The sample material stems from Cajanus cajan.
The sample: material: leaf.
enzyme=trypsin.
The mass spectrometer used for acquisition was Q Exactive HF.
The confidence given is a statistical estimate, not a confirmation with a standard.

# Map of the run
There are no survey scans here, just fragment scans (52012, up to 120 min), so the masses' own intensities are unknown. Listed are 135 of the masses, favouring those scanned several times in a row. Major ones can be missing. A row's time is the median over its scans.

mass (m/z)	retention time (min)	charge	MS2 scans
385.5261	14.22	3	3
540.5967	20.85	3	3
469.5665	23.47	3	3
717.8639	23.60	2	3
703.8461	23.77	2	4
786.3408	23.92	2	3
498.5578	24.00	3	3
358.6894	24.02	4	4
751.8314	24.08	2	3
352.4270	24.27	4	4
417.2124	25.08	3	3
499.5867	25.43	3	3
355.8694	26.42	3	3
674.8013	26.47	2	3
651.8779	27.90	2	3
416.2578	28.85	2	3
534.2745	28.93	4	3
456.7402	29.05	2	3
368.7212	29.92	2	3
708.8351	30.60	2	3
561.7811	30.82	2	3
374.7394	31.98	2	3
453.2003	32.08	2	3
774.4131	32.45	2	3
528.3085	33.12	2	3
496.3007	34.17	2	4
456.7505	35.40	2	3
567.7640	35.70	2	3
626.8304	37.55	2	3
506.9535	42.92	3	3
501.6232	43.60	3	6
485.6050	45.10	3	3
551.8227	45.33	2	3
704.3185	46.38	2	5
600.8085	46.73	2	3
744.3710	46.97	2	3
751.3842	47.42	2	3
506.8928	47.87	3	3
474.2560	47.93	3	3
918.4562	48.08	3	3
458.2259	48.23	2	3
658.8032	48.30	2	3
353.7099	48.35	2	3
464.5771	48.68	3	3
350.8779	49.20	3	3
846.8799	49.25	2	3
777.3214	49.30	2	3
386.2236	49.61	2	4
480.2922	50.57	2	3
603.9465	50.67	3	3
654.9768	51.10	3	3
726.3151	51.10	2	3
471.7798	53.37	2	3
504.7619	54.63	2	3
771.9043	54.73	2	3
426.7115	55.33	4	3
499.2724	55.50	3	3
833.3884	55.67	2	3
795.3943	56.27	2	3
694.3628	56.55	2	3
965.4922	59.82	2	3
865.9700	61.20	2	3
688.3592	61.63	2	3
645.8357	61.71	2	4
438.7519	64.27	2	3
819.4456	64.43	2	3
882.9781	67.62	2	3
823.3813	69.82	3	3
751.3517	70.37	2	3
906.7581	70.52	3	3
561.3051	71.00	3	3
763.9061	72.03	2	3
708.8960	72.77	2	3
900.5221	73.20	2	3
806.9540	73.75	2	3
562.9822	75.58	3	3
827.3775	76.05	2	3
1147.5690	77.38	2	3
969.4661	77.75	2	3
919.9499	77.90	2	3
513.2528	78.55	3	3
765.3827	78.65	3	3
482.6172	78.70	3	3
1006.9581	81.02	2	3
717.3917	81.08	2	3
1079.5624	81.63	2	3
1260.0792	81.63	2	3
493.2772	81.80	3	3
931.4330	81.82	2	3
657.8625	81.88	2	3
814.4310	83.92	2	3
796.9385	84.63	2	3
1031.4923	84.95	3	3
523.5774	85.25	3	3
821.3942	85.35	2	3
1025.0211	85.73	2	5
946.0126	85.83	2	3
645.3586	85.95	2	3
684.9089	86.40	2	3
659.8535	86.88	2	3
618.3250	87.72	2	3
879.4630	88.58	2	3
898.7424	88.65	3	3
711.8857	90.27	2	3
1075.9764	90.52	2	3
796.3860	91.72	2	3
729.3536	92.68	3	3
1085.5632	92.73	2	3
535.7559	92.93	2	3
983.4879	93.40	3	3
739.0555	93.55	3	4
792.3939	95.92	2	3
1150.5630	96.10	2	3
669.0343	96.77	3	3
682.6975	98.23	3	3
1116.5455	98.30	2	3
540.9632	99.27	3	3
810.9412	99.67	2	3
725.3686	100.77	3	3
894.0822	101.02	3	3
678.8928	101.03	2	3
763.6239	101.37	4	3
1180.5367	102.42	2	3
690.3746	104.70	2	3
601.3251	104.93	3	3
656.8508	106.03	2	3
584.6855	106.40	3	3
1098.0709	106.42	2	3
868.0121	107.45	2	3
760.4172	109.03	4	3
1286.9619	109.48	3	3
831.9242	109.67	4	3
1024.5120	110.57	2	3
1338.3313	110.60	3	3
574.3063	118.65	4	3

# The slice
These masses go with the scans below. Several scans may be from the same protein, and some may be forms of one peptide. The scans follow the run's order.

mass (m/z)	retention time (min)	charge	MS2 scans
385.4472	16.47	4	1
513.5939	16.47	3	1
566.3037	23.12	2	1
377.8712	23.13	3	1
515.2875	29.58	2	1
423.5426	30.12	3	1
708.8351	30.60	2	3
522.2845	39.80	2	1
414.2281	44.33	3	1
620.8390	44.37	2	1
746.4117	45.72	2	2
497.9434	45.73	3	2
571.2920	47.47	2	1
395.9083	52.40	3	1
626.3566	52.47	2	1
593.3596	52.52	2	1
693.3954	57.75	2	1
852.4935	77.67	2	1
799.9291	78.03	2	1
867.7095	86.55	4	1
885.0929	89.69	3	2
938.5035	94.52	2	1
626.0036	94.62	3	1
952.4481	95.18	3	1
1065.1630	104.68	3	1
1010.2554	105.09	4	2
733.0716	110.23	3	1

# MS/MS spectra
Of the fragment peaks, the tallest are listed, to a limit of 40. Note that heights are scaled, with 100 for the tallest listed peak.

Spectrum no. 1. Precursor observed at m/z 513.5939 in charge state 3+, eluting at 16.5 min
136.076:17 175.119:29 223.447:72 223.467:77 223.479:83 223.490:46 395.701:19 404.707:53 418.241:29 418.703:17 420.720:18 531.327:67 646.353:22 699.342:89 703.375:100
Proposed peptide: EIRNEGHGDLKDR
Reliability: 99%
Matched peaks: y1 at 175.119 | y3 at 418.241 | b7(2+) at 418.703 | y7(2+) at 420.720 | y4 at 531.327 | y5 at 646.353 | b6 at 699.342 | y6 at 703.375

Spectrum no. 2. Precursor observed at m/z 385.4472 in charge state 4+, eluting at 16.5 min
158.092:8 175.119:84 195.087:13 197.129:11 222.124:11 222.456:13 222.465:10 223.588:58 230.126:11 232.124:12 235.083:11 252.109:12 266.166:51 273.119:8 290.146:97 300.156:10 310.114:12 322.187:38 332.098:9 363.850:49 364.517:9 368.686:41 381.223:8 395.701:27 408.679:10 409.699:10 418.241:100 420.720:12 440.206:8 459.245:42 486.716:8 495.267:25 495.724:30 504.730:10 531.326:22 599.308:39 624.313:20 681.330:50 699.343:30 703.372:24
Same neutral mass as scan 1, at another charge and at about the same time. Recurring here: scan 1's b6, y1, y3, y4, y6 and y7(2+).
Proposed peptide: EIRNEGHGDLKDR
Reliability: 99%
Matched peaks: y1-17 at 158.092 | y1 at 175.119 | int. GH at 195.087 | int. GHG at 252.109 | y4(2+) at 266.166 | y2-17 at 273.119 | y2 at 290.146 | int. HGD at 310.114 | b3-18 at 381.223 | b7-18(2+) at 409.699 | y3 at 418.241 | y7(2+) at 420.720 | b4-18 at 495.267 | b9-18(2+) at 495.724 | b9(2+) at 504.730 | y4 at 531.326 | b5-18 at 624.313 | b6-18 at 681.330 | b6 at 699.343 | y6 at 703.372

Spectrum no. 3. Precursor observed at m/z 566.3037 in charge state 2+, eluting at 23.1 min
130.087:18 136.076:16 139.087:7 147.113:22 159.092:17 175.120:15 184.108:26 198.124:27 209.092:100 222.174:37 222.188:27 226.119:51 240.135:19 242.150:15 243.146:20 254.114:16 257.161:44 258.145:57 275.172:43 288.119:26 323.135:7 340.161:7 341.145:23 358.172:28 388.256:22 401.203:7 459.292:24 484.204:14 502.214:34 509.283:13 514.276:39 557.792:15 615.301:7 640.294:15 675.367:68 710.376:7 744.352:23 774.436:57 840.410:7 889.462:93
Proposed peptide: NKDVSEAIQK
Reliability: 99%
Matched peaks: y1-17 at 130.087 | y1 at 147.113 | b2-17 at 226.119 | int. IQ at 242.150 | b2 at 243.146 | y2-18 at 257.161 | y2-17 at 258.145 | y2 at 275.172 | int. SEA at 288.119 | b3-18 at 340.161 | b3-17 at 341.145 | b3 at 358.172 | y3 at 388.256 | int. SEAI at 401.203 | y4 at 459.292 | y9(2+) at 509.283 | precursor-17(2+) at 557.792 | y6 at 675.367 | b7 at 744.352 | y7 at 774.436 | b8-17 at 840.410 | y8 at 889.462

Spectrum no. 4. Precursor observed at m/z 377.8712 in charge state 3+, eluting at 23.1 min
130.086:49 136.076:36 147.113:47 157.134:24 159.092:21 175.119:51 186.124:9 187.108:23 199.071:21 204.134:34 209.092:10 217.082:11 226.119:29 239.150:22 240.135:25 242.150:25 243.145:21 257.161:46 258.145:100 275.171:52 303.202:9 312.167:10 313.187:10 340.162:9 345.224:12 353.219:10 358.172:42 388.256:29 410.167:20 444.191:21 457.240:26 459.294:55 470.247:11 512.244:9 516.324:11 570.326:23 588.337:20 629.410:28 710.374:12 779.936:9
The same neutral mass as scan 3, at another charge and at about the same time. Recurring here: that scan's b2, b3, y1, y2, y3 and y4.
Proposed peptide: NKDVSEAIQK
Reliability: 99%
Matched peaks: y1-17 at 130.086 | y1 at 147.113 | int. VS at 187.108 | int. SE-18 at 199.071 | int. SE at 217.082 | b2-17 at 226.119 | int. IQ at 242.150 | b2 at 243.145 | y2-18 at 257.161 | y2-17 at 258.145 | y2 at 275.171 | int. AIQ at 313.187 | b3-18 at 340.162 | b3 at 358.172 | y3 at 388.256 | b4 at 457.240 | y4 at 459.294 | y5-18 at 570.326 | y5 at 588.337

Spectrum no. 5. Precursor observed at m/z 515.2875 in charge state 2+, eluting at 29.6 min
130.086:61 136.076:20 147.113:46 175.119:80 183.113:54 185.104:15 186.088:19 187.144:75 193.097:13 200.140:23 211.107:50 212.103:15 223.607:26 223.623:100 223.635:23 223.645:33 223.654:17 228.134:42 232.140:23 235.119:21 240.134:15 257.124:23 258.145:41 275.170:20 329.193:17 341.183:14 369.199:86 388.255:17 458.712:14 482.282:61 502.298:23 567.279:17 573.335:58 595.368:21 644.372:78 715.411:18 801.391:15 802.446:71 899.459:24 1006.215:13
Proposed peptide: INSAAANLQK
Reliability: 99%
Matched peaks: y1-17 at 130.086 | y1 at 147.113 | int. AN at 186.088 | a2 at 200.140 | b2-17 at 211.107 | b2 at 228.134 | int. AAN at 257.124 | y2-17 at 258.145 | y2 at 275.170 | y3 at 388.255 | y4 at 502.298 | y5 at 573.335 | y6 at 644.372 | y7 at 715.411 | y8 at 802.446 | y9-17 at 899.459

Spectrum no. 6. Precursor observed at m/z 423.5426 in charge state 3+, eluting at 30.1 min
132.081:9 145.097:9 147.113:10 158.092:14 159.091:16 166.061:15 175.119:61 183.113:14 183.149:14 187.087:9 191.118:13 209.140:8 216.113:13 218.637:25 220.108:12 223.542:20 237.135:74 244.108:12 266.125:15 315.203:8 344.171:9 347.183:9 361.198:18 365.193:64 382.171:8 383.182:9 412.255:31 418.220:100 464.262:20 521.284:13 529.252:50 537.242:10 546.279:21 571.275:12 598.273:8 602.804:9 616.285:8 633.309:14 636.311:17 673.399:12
Proposed peptide: VHQVGDSQGWR
Reliability: 99%
Matched peaks: y1-17 at 158.092 | imm. W at 159.091 | y1 at 175.119 | a2 at 209.140 | int. GW-28 at 216.113 | b2 at 237.135 | int. GW at 244.108 | int. HQ at 266.125 | y2-17 at 344.171 | b3-18 at 347.183 | y2 at 361.198 | b3 at 365.193 | y3 at 418.220 | b4 at 464.262 | b5 at 521.284 | y4-17 at 529.252 | y4 at 546.279 | y5-17 at 616.285 | y5 at 633.309 | b6 at 636.311

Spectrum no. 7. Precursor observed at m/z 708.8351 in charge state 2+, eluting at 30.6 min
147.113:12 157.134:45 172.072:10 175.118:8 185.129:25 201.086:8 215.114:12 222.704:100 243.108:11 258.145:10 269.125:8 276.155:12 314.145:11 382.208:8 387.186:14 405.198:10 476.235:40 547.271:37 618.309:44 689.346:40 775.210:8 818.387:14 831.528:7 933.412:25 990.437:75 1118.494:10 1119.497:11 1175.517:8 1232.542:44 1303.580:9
Proposed peptide: not identified

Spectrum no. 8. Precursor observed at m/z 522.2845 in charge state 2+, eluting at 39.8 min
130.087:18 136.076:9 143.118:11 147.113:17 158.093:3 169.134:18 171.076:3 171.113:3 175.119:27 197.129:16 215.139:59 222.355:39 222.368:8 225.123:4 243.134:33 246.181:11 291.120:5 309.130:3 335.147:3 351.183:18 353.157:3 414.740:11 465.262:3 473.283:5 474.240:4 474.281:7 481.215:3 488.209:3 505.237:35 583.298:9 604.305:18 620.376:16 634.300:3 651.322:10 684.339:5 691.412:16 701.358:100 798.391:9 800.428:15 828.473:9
Proposed peptide: NTHAGIGFVK
Reliability: 99%
Matched peaks: y1-17 at 130.087 | y1 at 147.113 | y2 at 246.181 | b3-18 at 335.147 | b3 at 353.157 | y8(2+) at 414.740 | y9(2+) at 465.262 | b5 at 481.215 | y6 at 620.376 | b7-17 at 634.300 | b7 at 651.322 | y7 at 691.412 | b8 at 798.391 | y8 at 828.473

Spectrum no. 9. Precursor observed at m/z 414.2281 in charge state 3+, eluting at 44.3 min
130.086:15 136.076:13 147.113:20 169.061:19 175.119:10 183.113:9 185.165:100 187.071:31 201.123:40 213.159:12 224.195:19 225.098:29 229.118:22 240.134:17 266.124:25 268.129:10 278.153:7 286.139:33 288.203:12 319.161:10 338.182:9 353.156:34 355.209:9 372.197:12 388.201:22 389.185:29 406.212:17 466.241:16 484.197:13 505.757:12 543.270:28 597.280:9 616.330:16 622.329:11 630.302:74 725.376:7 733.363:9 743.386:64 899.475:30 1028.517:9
Proposed peptide: IVEGVLSHQMK
Reliability: 99%
Matched peaks: y1-17 at 130.086 | y1 at 147.113 | int. EG-18 at 169.061 | int. LS-18 at 183.113 | a2 at 185.165 | int. EG at 187.071 | int. LS at 201.123 | b2 at 213.159 | int. SH at 225.098 | int. VE at 229.118 | int. HQ at 266.124 | int. VEG-18 at 268.129 | y2 at 278.153 | int. VEG at 286.139 | int. LSH at 338.182 | int. SHQ at 353.156 | y6(2+) at 372.197 | y3-18 at 388.201 | y3-17 at 389.185 | y3 at 406.212 | int. LSHQ at 466.241 | int. SHQM at 484.197 | y9-18(2+) at 505.757 | y4 at 543.270 | y5 at 630.302 | y6-18 at 725.376 | y6 at 743.386 | y8 at 899.475 | y9 at 1028.517

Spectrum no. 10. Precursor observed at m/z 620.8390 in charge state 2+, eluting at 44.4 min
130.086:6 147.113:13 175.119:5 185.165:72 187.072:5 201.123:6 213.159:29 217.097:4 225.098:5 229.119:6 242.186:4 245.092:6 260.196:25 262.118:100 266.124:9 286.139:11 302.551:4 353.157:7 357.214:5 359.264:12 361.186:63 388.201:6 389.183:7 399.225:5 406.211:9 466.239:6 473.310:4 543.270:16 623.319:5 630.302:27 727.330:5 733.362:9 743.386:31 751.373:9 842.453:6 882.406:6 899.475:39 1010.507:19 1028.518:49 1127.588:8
The same neutral mass as scan 9, at another charge and at about the same time. Shared peaks include scan 9's b2, y1, y3, y4, y5, y6, y8 and y9.
Proposed peptide: IVEGVLSHQMK
Reliability: 99%
Matched peaks: y1-17 at 130.086 | y1 at 147.113 | a2 at 185.165 | int. EG at 187.072 | int. LS at 201.123 | b2 at 213.159 | int. SH at 225.098 | int. VE at 229.119 | int. HQ at 266.124 | int. VEG at 286.139 | int. SHQ at 353.157 | int. GVLS at 357.214 | y3-18 at 388.201 | y3-17 at 389.183 | b4 at 399.225 | y3 at 406.211 | int. LSHQ at 466.239 | y4 at 543.270 | y5 at 630.302 | y6 at 743.386 | y7 at 842.453 | y8 at 899.475 | y9-18 at 1010.507 | y9 at 1028.518 | y10 at 1127.588

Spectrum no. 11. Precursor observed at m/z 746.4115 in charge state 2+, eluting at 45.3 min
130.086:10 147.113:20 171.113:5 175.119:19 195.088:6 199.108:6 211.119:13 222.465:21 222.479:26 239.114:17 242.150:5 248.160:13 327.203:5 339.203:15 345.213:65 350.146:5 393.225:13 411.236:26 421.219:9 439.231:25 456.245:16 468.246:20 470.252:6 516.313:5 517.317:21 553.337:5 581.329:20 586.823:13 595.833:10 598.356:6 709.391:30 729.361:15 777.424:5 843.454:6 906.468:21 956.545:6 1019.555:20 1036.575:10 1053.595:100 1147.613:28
Proposed peptide: VTTHPLQELQPTK
Reliability: 70%
Lower-ranked matches: ITSHPLQELQPTK (confidence 30%)
Matched peaks for the leading candidate: y1-17 at 130.086 | y1 at 147.113 | int. PT-28 at 171.113 | int. PT at 199.108 | int. TH-28 at 211.119 | int. TH at 239.114 | int. LQ at 242.150 | y2 at 248.160 | y3-18 at 327.203 | int. PLQ at 339.203 | y3 at 345.213 | a4 at 411.236 | b4-18 at 421.219 | b4 at 439.231 | y4-17 at 456.245 | int. PLQE at 468.246 | int. PLQEL at 581.329 | y10-18(2+) at 586.823 | y10(2+) at 595.833 | int. PLQELQ at 709.391 | b7 at 777.424 | y7 at 843.454 | b8 at 906.468 | y8 at 956.545 | b9 at 1019.555 | y9-17 at 1036.575 | y9 at 1053.595 | b10 at 1147.613

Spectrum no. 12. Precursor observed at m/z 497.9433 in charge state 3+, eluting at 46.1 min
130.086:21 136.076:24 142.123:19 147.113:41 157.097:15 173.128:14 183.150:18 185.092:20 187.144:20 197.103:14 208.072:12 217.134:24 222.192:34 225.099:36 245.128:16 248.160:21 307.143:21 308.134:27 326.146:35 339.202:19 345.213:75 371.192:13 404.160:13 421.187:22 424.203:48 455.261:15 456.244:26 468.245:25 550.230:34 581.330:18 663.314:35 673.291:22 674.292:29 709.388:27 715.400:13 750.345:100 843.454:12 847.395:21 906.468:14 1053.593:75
Proposed peptide: VTTHPLQELQPTK
Reliability: 65%
Lower-ranked matches: ITSHPLQELQPTK (confidence 25%)
Matched peaks for the leading candidate: y1-17 at 130.086 | y1 at 147.113 | a2 at 173.128 | y2 at 248.160 | int. PLQ at 339.202 | y3 at 345.213 | int. LQE at 371.192 | y4-18 at 455.261 | y4-17 at 456.244 | int. PLQE at 468.245 | int. PLQEL at 581.330 | int. PLQELQ at 709.388 | y6 at 715.400 | y7 at 843.454 | b8 at 906.468 | y9 at 1053.593

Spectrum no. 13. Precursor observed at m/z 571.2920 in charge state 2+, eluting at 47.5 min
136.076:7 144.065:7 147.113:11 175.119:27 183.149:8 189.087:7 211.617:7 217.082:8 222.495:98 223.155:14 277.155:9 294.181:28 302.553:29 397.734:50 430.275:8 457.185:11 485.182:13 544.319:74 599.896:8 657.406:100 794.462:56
Proposed peptide: DTMHINALAR
Reliability: 99%
Matched peaks: y1 at 175.119 | a2 at 189.087 | b2 at 217.082 | y7(2+) at 397.734 | y4 at 430.275 | a4 at 457.185 | b4 at 485.182 | y5 at 544.319 | y6 at 657.406 | y7 at 794.462

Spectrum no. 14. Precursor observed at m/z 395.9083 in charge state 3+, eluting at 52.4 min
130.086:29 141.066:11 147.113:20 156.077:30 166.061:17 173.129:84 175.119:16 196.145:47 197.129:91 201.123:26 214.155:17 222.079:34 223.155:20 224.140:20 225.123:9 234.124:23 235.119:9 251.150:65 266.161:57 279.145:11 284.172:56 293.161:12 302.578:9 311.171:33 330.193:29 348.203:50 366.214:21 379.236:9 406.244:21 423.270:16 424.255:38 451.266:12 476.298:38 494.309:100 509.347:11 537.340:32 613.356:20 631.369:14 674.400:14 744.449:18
Proposed peptide: QLSILHPLHK
Reliability: 99%
Matched peaks: y1-17 at 130.086 | y1 at 147.113 | a2 at 214.155 | b2-18 at 224.140 | b2-17 at 225.123 | y2-18 at 266.161 | y2 at 284.172 | b3-18 at 311.171 | int. LHP at 348.203 | b4-18 at 424.255 | int. SILH at 451.266 | y4-18 at 476.298 | y4 at 494.309 | b5-18 at 537.340 | y5 at 631.369 | b6-18 at 674.400 | y6 at 744.449

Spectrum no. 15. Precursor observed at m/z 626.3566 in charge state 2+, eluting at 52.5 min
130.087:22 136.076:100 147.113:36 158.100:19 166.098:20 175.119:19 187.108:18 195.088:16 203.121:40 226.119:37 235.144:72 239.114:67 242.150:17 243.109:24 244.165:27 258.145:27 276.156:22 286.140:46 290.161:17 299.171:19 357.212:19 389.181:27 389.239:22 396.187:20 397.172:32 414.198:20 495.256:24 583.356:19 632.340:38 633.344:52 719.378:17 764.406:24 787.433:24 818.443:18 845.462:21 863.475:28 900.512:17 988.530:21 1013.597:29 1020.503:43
Proposed peptide: HTLINAGGVLEK
Reliability: 99%
Matched peaks: y1-17 at 130.087 | y1 at 147.113 | b2 at 239.114 | int. NAG at 243.109 | y2-18 at 258.145 | y2 at 276.156 | int. INA at 299.171 | y3 at 389.239 | b8 at 764.406 | y8 at 787.433 | b9-18 at 845.462 | b9 at 863.475 | y9 at 900.512 | y10 at 1013.597

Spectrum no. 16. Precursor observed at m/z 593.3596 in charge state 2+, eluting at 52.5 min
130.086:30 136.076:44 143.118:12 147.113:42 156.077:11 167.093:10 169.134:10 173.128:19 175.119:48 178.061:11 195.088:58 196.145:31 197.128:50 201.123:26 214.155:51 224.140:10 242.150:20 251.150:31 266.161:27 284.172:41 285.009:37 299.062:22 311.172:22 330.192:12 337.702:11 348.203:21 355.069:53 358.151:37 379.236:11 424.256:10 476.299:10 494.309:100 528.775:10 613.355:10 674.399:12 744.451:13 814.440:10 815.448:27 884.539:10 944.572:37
The same neutral mass as scan 14, at another charge and at about the same time. The peaks in common include scan 14's y1, y2, y4 and y6.
Proposed peptide: QLSILHPLHK
Reliability: 99%
Matched peaks: y1-17 at 130.086 | y1 at 147.113 | a2 at 214.155 | b2-18 at 224.140 | b2 at 242.150 | y2-18 at 266.161 | y2 at 284.172 | b3-18 at 311.172 | b6-18(2+) at 337.702 | int. LHP at 348.203 | b4-18 at 424.256 | y4-18 at 476.299 | y4 at 494.309 | b6-18 at 674.399 | y6 at 744.451 | b8-18 at 884.539 | y8 at 944.572

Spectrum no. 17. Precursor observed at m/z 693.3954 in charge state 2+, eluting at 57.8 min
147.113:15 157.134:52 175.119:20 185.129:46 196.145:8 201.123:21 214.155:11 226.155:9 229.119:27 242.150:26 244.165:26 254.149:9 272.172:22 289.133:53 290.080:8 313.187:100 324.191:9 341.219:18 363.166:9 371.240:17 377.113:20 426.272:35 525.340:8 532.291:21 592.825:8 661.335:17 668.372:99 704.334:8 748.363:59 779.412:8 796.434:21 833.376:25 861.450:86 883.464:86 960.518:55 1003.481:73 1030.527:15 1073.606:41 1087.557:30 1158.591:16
Proposed peptide: ALQLVISEC[+57.0215]KPK
Reliability: 99%
Matched peaks: y1 at 147.113 | a2 at 157.134 | b2 at 185.129 | int. IS at 201.123 | int. LQ-28 at 214.155 | y2-18 at 226.155 | int. LQ at 242.150 | y2 at 244.165 | int. C[+57.0215]K at 289.133 | int. EC[+57.0215] at 290.080 | b3 at 313.187 | int. QLV at 341.219 | int. SEC[+57.0215] at 377.113 | b4 at 426.272 | b5 at 525.340 | y4 at 532.291 | y10-17(2+) at 592.825 | y5 at 661.335 | y6 at 748.363 | y7 at 861.450 | y8 at 960.518 | y9 at 1073.606

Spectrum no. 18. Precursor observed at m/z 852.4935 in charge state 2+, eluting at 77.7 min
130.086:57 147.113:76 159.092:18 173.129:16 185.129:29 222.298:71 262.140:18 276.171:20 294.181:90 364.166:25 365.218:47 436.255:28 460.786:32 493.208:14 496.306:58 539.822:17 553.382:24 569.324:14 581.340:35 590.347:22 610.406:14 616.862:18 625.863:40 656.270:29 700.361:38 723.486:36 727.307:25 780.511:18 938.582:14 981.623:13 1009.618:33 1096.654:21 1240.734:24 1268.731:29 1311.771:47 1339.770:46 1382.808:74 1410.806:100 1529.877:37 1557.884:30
Proposed peptide: SLVSPQIKRSGGLSFK
Reliability: 25%
Matched peaks: y1-17 at 130.086 | y1 at 147.113 | a2 at 173.129 | y2-18 at 276.171 | y2 at 294.181 | b9-18(2+) at 496.306 | b10-18(2+) at 539.822 | a9 at 981.623 | b9 at 1009.618 | b10 at 1096.654 | a14 at 1382.808 | b14 at 1410.806 | a15 at 1529.877 | b15 at 1557.884
Likely interfering peptide: IALTTAEYLAYEC[+57.0215]GK/2 at m/z 851.92, with b2 at 185.129 | y3 at 364.166 | y4 at 493.208 | y5 at 656.270 | y6 at 727.307

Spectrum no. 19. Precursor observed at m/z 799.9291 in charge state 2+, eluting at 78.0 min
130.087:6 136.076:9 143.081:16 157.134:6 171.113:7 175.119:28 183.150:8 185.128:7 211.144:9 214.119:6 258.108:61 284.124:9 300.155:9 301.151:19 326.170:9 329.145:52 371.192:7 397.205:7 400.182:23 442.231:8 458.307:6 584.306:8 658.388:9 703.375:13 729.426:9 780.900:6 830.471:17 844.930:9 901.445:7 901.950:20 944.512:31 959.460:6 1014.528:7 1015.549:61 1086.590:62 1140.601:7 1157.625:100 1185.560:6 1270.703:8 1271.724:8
Proposed peptide: AADAIAAANTAAEVALR
Reliability: 99%
Matched peaks: b2 at 143.081 | int. AI-28 at 157.134 | int. VA at 171.113 | y1 at 175.119 | int. AI at 185.128 | int. AAA at 214.119 | b3 at 258.108 | int. DAI at 300.155 | a4 at 301.151 | b4 at 329.145 | int. ADAI at 371.192 | b5 at 442.231 | y4 at 458.307 | b7 at 584.306 | y6 at 658.388 | y7 at 729.426 | y8 at 830.471 | y9 at 944.512 | y10 at 1015.549 | y11 at 1086.590 | y12-17 at 1140.601 | y12 at 1157.625 | y13 at 1270.703

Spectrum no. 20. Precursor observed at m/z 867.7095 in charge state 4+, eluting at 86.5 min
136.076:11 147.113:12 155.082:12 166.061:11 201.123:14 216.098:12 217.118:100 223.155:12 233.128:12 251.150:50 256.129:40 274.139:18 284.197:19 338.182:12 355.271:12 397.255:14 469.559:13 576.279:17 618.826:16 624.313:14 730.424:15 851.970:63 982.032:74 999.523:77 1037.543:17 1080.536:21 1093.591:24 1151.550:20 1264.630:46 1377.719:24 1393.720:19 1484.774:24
Proposed peptide: LGLVEC[+57.0215]VNHELLQPYPVLHEKPGDYVAHIK
Reliability: 90%
Matched peaks: imm. Y at 136.076 | y1 at 147.113 | int. PG at 155.082 | int. LH-28 at 223.155 | int. LH at 251.150 | b3 at 284.197 | y3 at 397.255 | b10(2+) at 576.279 | b11-17(2+) at 624.313 | y6 at 730.424 | y15(2+) at 851.970 | y17(2+) at 982.032 | y9 at 999.523 | y18-17(2+) at 1037.543 | y19-18(2+) at 1093.591 | b10 at 1151.550 | b11 at 1264.630 | b12 at 1377.719 | y12 at 1393.720

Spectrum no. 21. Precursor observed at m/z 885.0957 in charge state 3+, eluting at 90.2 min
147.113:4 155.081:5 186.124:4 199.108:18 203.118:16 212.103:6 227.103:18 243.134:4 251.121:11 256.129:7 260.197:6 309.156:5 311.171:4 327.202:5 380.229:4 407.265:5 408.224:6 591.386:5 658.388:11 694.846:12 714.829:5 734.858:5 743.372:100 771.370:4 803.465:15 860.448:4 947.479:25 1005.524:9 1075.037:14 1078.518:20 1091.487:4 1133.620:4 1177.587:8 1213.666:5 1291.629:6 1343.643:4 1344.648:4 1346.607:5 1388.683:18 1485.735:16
Proposed peptide: FMPEPGTPEYEELKSDPDLAFLK
Reliability: 90%
Matched peaks: y1 at 147.113 | a2 at 251.121 | int. PGT at 256.129 | y2 at 260.197 | y3 at 407.265 | y5 at 591.386 | y7 at 803.465 | y16(2+) at 947.479 | y9 at 1005.524 | y19(2+) at 1075.037 | y10 at 1133.620

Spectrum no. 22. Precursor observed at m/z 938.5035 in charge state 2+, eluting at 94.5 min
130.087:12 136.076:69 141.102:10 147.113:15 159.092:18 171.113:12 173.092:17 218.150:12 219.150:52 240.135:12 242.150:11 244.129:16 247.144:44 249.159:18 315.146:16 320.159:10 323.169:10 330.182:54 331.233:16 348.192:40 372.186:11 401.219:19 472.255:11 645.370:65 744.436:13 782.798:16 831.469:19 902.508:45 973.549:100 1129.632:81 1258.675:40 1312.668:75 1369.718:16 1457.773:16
Proposed peptide: VFTAAQEGVAASVWQLAK
Reliability: 99%
Matched peaks: y1-17 at 130.087 | y1 at 147.113 | imm. W at 159.092 | int. VA at 171.113 | int. TA at 173.092 | y2 at 218.150 | a2 at 219.150 | int. QL at 242.150 | int. TAA at 244.129 | b2 at 247.144 | int. WQ at 315.146 | int. FTA at 320.159 | b3-18 at 330.182 | y3 at 331.233 | b3 at 348.192 | int. TAAQ at 372.186 | b4-18 at 401.219 | b5-18 at 472.255 | y5 at 645.370 | y6 at 744.436 | y7 at 831.469 | y8 at 902.508 | y9 at 973.549 | y11 at 1129.632 | y12 at 1258.675 | y13-17 at 1369.718 | y14 at 1457.773

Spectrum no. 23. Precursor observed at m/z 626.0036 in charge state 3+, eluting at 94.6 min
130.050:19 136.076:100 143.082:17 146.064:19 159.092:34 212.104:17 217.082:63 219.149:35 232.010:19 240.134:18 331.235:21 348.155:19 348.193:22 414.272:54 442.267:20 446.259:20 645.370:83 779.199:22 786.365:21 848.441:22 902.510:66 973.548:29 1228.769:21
Same neutral mass as scan 22, at another charge and at about the same time. Recurring here: that scan's b3, y3, y5, y8 and y9.
Proposed peptide: VFTAAQEGVAASVWQLAK
Reliability: 90%
Matched peaks: int. AA at 143.082 | imm. W at 159.092 | a2 at 219.149 | y3 at 331.235 | b3 at 348.193 | y4-17 at 442.267 | y5 at 645.370 | y8 at 902.510 | y9 at 973.548

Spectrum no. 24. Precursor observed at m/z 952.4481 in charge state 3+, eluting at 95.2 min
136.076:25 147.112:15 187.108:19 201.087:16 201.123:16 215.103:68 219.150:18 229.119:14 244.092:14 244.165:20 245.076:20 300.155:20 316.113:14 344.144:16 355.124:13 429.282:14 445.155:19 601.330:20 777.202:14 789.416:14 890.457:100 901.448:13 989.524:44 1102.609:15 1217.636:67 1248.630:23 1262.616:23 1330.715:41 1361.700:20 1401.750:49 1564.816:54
Proposed peptide: VDEAEFEENEVYAIDIVTSTGDGKPK
Reliability: 90%
Matched peaks: imm. Y at 136.076 | y1 at 147.112 | a2 at 187.108 | int. EA at 201.087 | int. VT at 201.123 | b2 at 215.103 | int. EV at 229.119 | int. EN at 244.092 | y2 at 244.165 | int. DE at 245.076 | int. AID at 300.155 | int. DEA at 316.113 | b3 at 344.144 | y4 at 429.282 | int. DEAE at 445.155 | y6 at 601.330 | y8 at 789.416 | y9 at 890.457 | y10 at 989.524 | y11 at 1102.609 | y12 at 1217.636 | y13 at 1330.715 | y14 at 1401.750 | y15 at 1564.816

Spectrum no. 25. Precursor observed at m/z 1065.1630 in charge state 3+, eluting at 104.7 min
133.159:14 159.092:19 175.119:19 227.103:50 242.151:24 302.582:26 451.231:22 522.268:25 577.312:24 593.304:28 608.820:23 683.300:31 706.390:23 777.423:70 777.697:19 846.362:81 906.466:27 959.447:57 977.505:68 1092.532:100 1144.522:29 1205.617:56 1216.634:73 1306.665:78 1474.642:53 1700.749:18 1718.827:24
Proposed peptide: HSTEEVYLGQSENPEWTLDAEALAAFER picked at isotope +1
Reliability: 99%
Matched peaks: imm. W at 159.092 | y1 at 175.119 | int. PE at 227.103 | y3 at 451.231 | y4 at 522.268 | y5 at 593.304 | b6 at 683.300 | y6 at 706.390 | y7 at 777.423 | b7 at 846.362 | y8 at 906.466 | b8 at 959.447 | y9 at 977.505 | y10 at 1092.532 | b10 at 1144.522 | y11 at 1205.617 | y12 at 1306.665 | b13 at 1474.642 | b15 at 1700.749 | y15 at 1718.827

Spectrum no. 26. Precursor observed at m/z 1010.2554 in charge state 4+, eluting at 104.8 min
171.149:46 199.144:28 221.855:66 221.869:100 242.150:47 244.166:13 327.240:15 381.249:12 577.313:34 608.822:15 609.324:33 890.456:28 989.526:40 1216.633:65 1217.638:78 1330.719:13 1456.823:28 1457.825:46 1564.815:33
Proposed peptide: VVLSLSNPDTRVDEAEFEENEVYAIDIVTSTGDGKPK picked at isotope +1
Reliability: 60%
Matched peaks: a2 at 171.149 | b2 at 199.144 | y2 at 244.166 | b4-18 at 381.249 | y12(2+) at 609.324 | y9 at 890.456 | y10 at 989.526 | y12 at 1217.638 | y13 at 1330.719 | y15 at 1564.815

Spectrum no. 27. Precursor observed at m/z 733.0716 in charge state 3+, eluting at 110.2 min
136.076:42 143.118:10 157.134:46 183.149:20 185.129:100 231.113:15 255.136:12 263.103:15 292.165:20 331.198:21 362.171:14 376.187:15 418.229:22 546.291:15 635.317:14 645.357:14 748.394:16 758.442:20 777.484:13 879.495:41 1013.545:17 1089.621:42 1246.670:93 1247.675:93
Proposed peptide: IAVFDIYKPLYDLVQSPSK picked at isotope +1
Reliability: 90%
Matched peaks: imm. Y at 136.076 | a2 at 157.134 | b2 at 185.129 | int. FD at 263.103 | int. YK at 292.165 | y3 at 331.198 | int. VFD at 362.171 | int. FDI at 376.187 | y4 at 418.229 | b5 at 546.291 | y6 at 645.357 | y7 at 758.442 | y11 at 1246.670 | y11 isotope at 1247.675

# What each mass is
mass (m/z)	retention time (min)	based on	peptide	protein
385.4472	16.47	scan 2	EIRNEGHGDLKDR	Lipoxygenase (A0A151U6X0)
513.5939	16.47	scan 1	EIRNEGHGDLKDR	Lipoxygenase (A0A151U6X0)
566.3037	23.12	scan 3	NKDVSEAIQK	ERBB-3 BINDING PROTEIN 1 (A0A151S2S8)
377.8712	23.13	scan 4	NKDVSEAIQK	ERBB-3 BINDING PROTEIN 1 (A0A151S2S8)
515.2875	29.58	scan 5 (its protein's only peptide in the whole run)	INSAAANLQK	GDSL esterase/lipase APG (A0A151SH81) (rests on one peptide)
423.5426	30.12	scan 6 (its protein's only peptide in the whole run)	VHQVGDSQGWR	Blue copper protein (A0A151SH60) (rests on one peptide)
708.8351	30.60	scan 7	unassigned	-
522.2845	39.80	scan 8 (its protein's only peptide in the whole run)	NTHAGIGFVK	Deoxyribonuclease TATDN1 (A0A151SQB0) (rests on one peptide)
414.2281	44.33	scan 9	IVEGVLSHQMK	ERBB-3 BINDING PROTEIN 1 (A0A151S2S8)
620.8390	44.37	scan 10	IVEGVLSHQMK	ERBB-3 BINDING PROTEIN 1 (A0A151S2S8)
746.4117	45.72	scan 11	VTTHPLQELQPTK (uncertain)	ERBB-3 BINDING PROTEIN 1 (A0A151S2S8), if the peptide is right
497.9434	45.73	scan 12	VTTHPLQELQPTK (uncertain)	ERBB-3 BINDING PROTEIN 1 (A0A151S2S8), if the peptide is right
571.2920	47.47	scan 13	DTMHINALAR	Lipoxygenase (A0A151U6X0)
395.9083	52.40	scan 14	QLSILHPLHK	Lipoxygenase (A0A151U6X0)
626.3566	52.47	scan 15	HTLINAGGVLEK	Lipoxygenase (A0A151U6X0)
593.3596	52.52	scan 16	QLSILHPLHK	Lipoxygenase (A0A151U6X0)
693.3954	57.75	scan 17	ALQLVISEC[+57.0215]KPK	ERBB-3 BINDING PROTEIN 1 (A0A151S2S8)
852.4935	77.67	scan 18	SLVSPQIKRSGGLSFK (only a guess)	1,3-beta-glucan synthase (A0A151RVP2), if the peptide is right
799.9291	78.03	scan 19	AADAIAAANTAAEVALR	ERBB-3 BINDING PROTEIN 1 (A0A151S2S8)
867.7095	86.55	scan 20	LGLVEC[+57.0215]VNHELLQPYPVLHEKPGDYVAHIK	ERBB-3 BINDING PROTEIN 1 (A0A151S2S8)
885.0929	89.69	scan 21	FMPEPGTPEYEELKSDPDLAFLK	Lipoxygenase (A0A151U6X0)
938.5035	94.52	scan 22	VFTAAQEGVAASVWQLAK	Lipoxygenase (A0A151U6X0)
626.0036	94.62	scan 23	VFTAAQEGVAASVWQLAK	Lipoxygenase (A0A151U6X0)
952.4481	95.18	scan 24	VDEAEFEENEVYAIDIVTSTGDGKPK	a variant or close relative of ERBB-3 BINDING PROTEIN 1 (A0A151S2S8)
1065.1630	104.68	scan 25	HSTEEVYLGQSENPEWTLDAEALAAFER picked at isotope +1	Lipoxygenase (A0A151U6X0)
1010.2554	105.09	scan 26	VVLSLSNPDTRVDEAEFEENEVYAIDIVTSTGDGKPK picked at isotope +1 (uncertain)	a variant or close relative of ERBB-3 BINDING PROTEIN 1 (A0A151S2S8), if the peptide is right
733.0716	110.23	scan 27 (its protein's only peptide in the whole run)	IAVFDIYKPLYDLVQSPSK picked at isotope +1	GDSL esterase/lipase APG (A0A151SH81) (rests on one peptide)

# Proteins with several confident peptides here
- Scans 1, 2, 13, 14, 15, 16, 21, 22, 23 and 25: 7 peptides of Lipoxygenase (KK1_007736, A0A151U6X0). These scans cover residues 484-501, 535-544, 552-573, 669-681, 732-754 and 775-802 of its 861 residues.
- Scans 3, 4, 9, 10, 17, 19, 20 and 24: 6 peptides of ERBB-3 BINDING PROTEIN 1 (KK1_029190, A0A151S2S8) or of its close relatives. Scans 11, 12 and 26 may belong here too.
- Scans 5 and 27: 2 peptides of GDSL esterase/lipase APG (KK1_000291, A0A151SH81). These scans cover residues 251-260 and 267-285 of its 351 residues.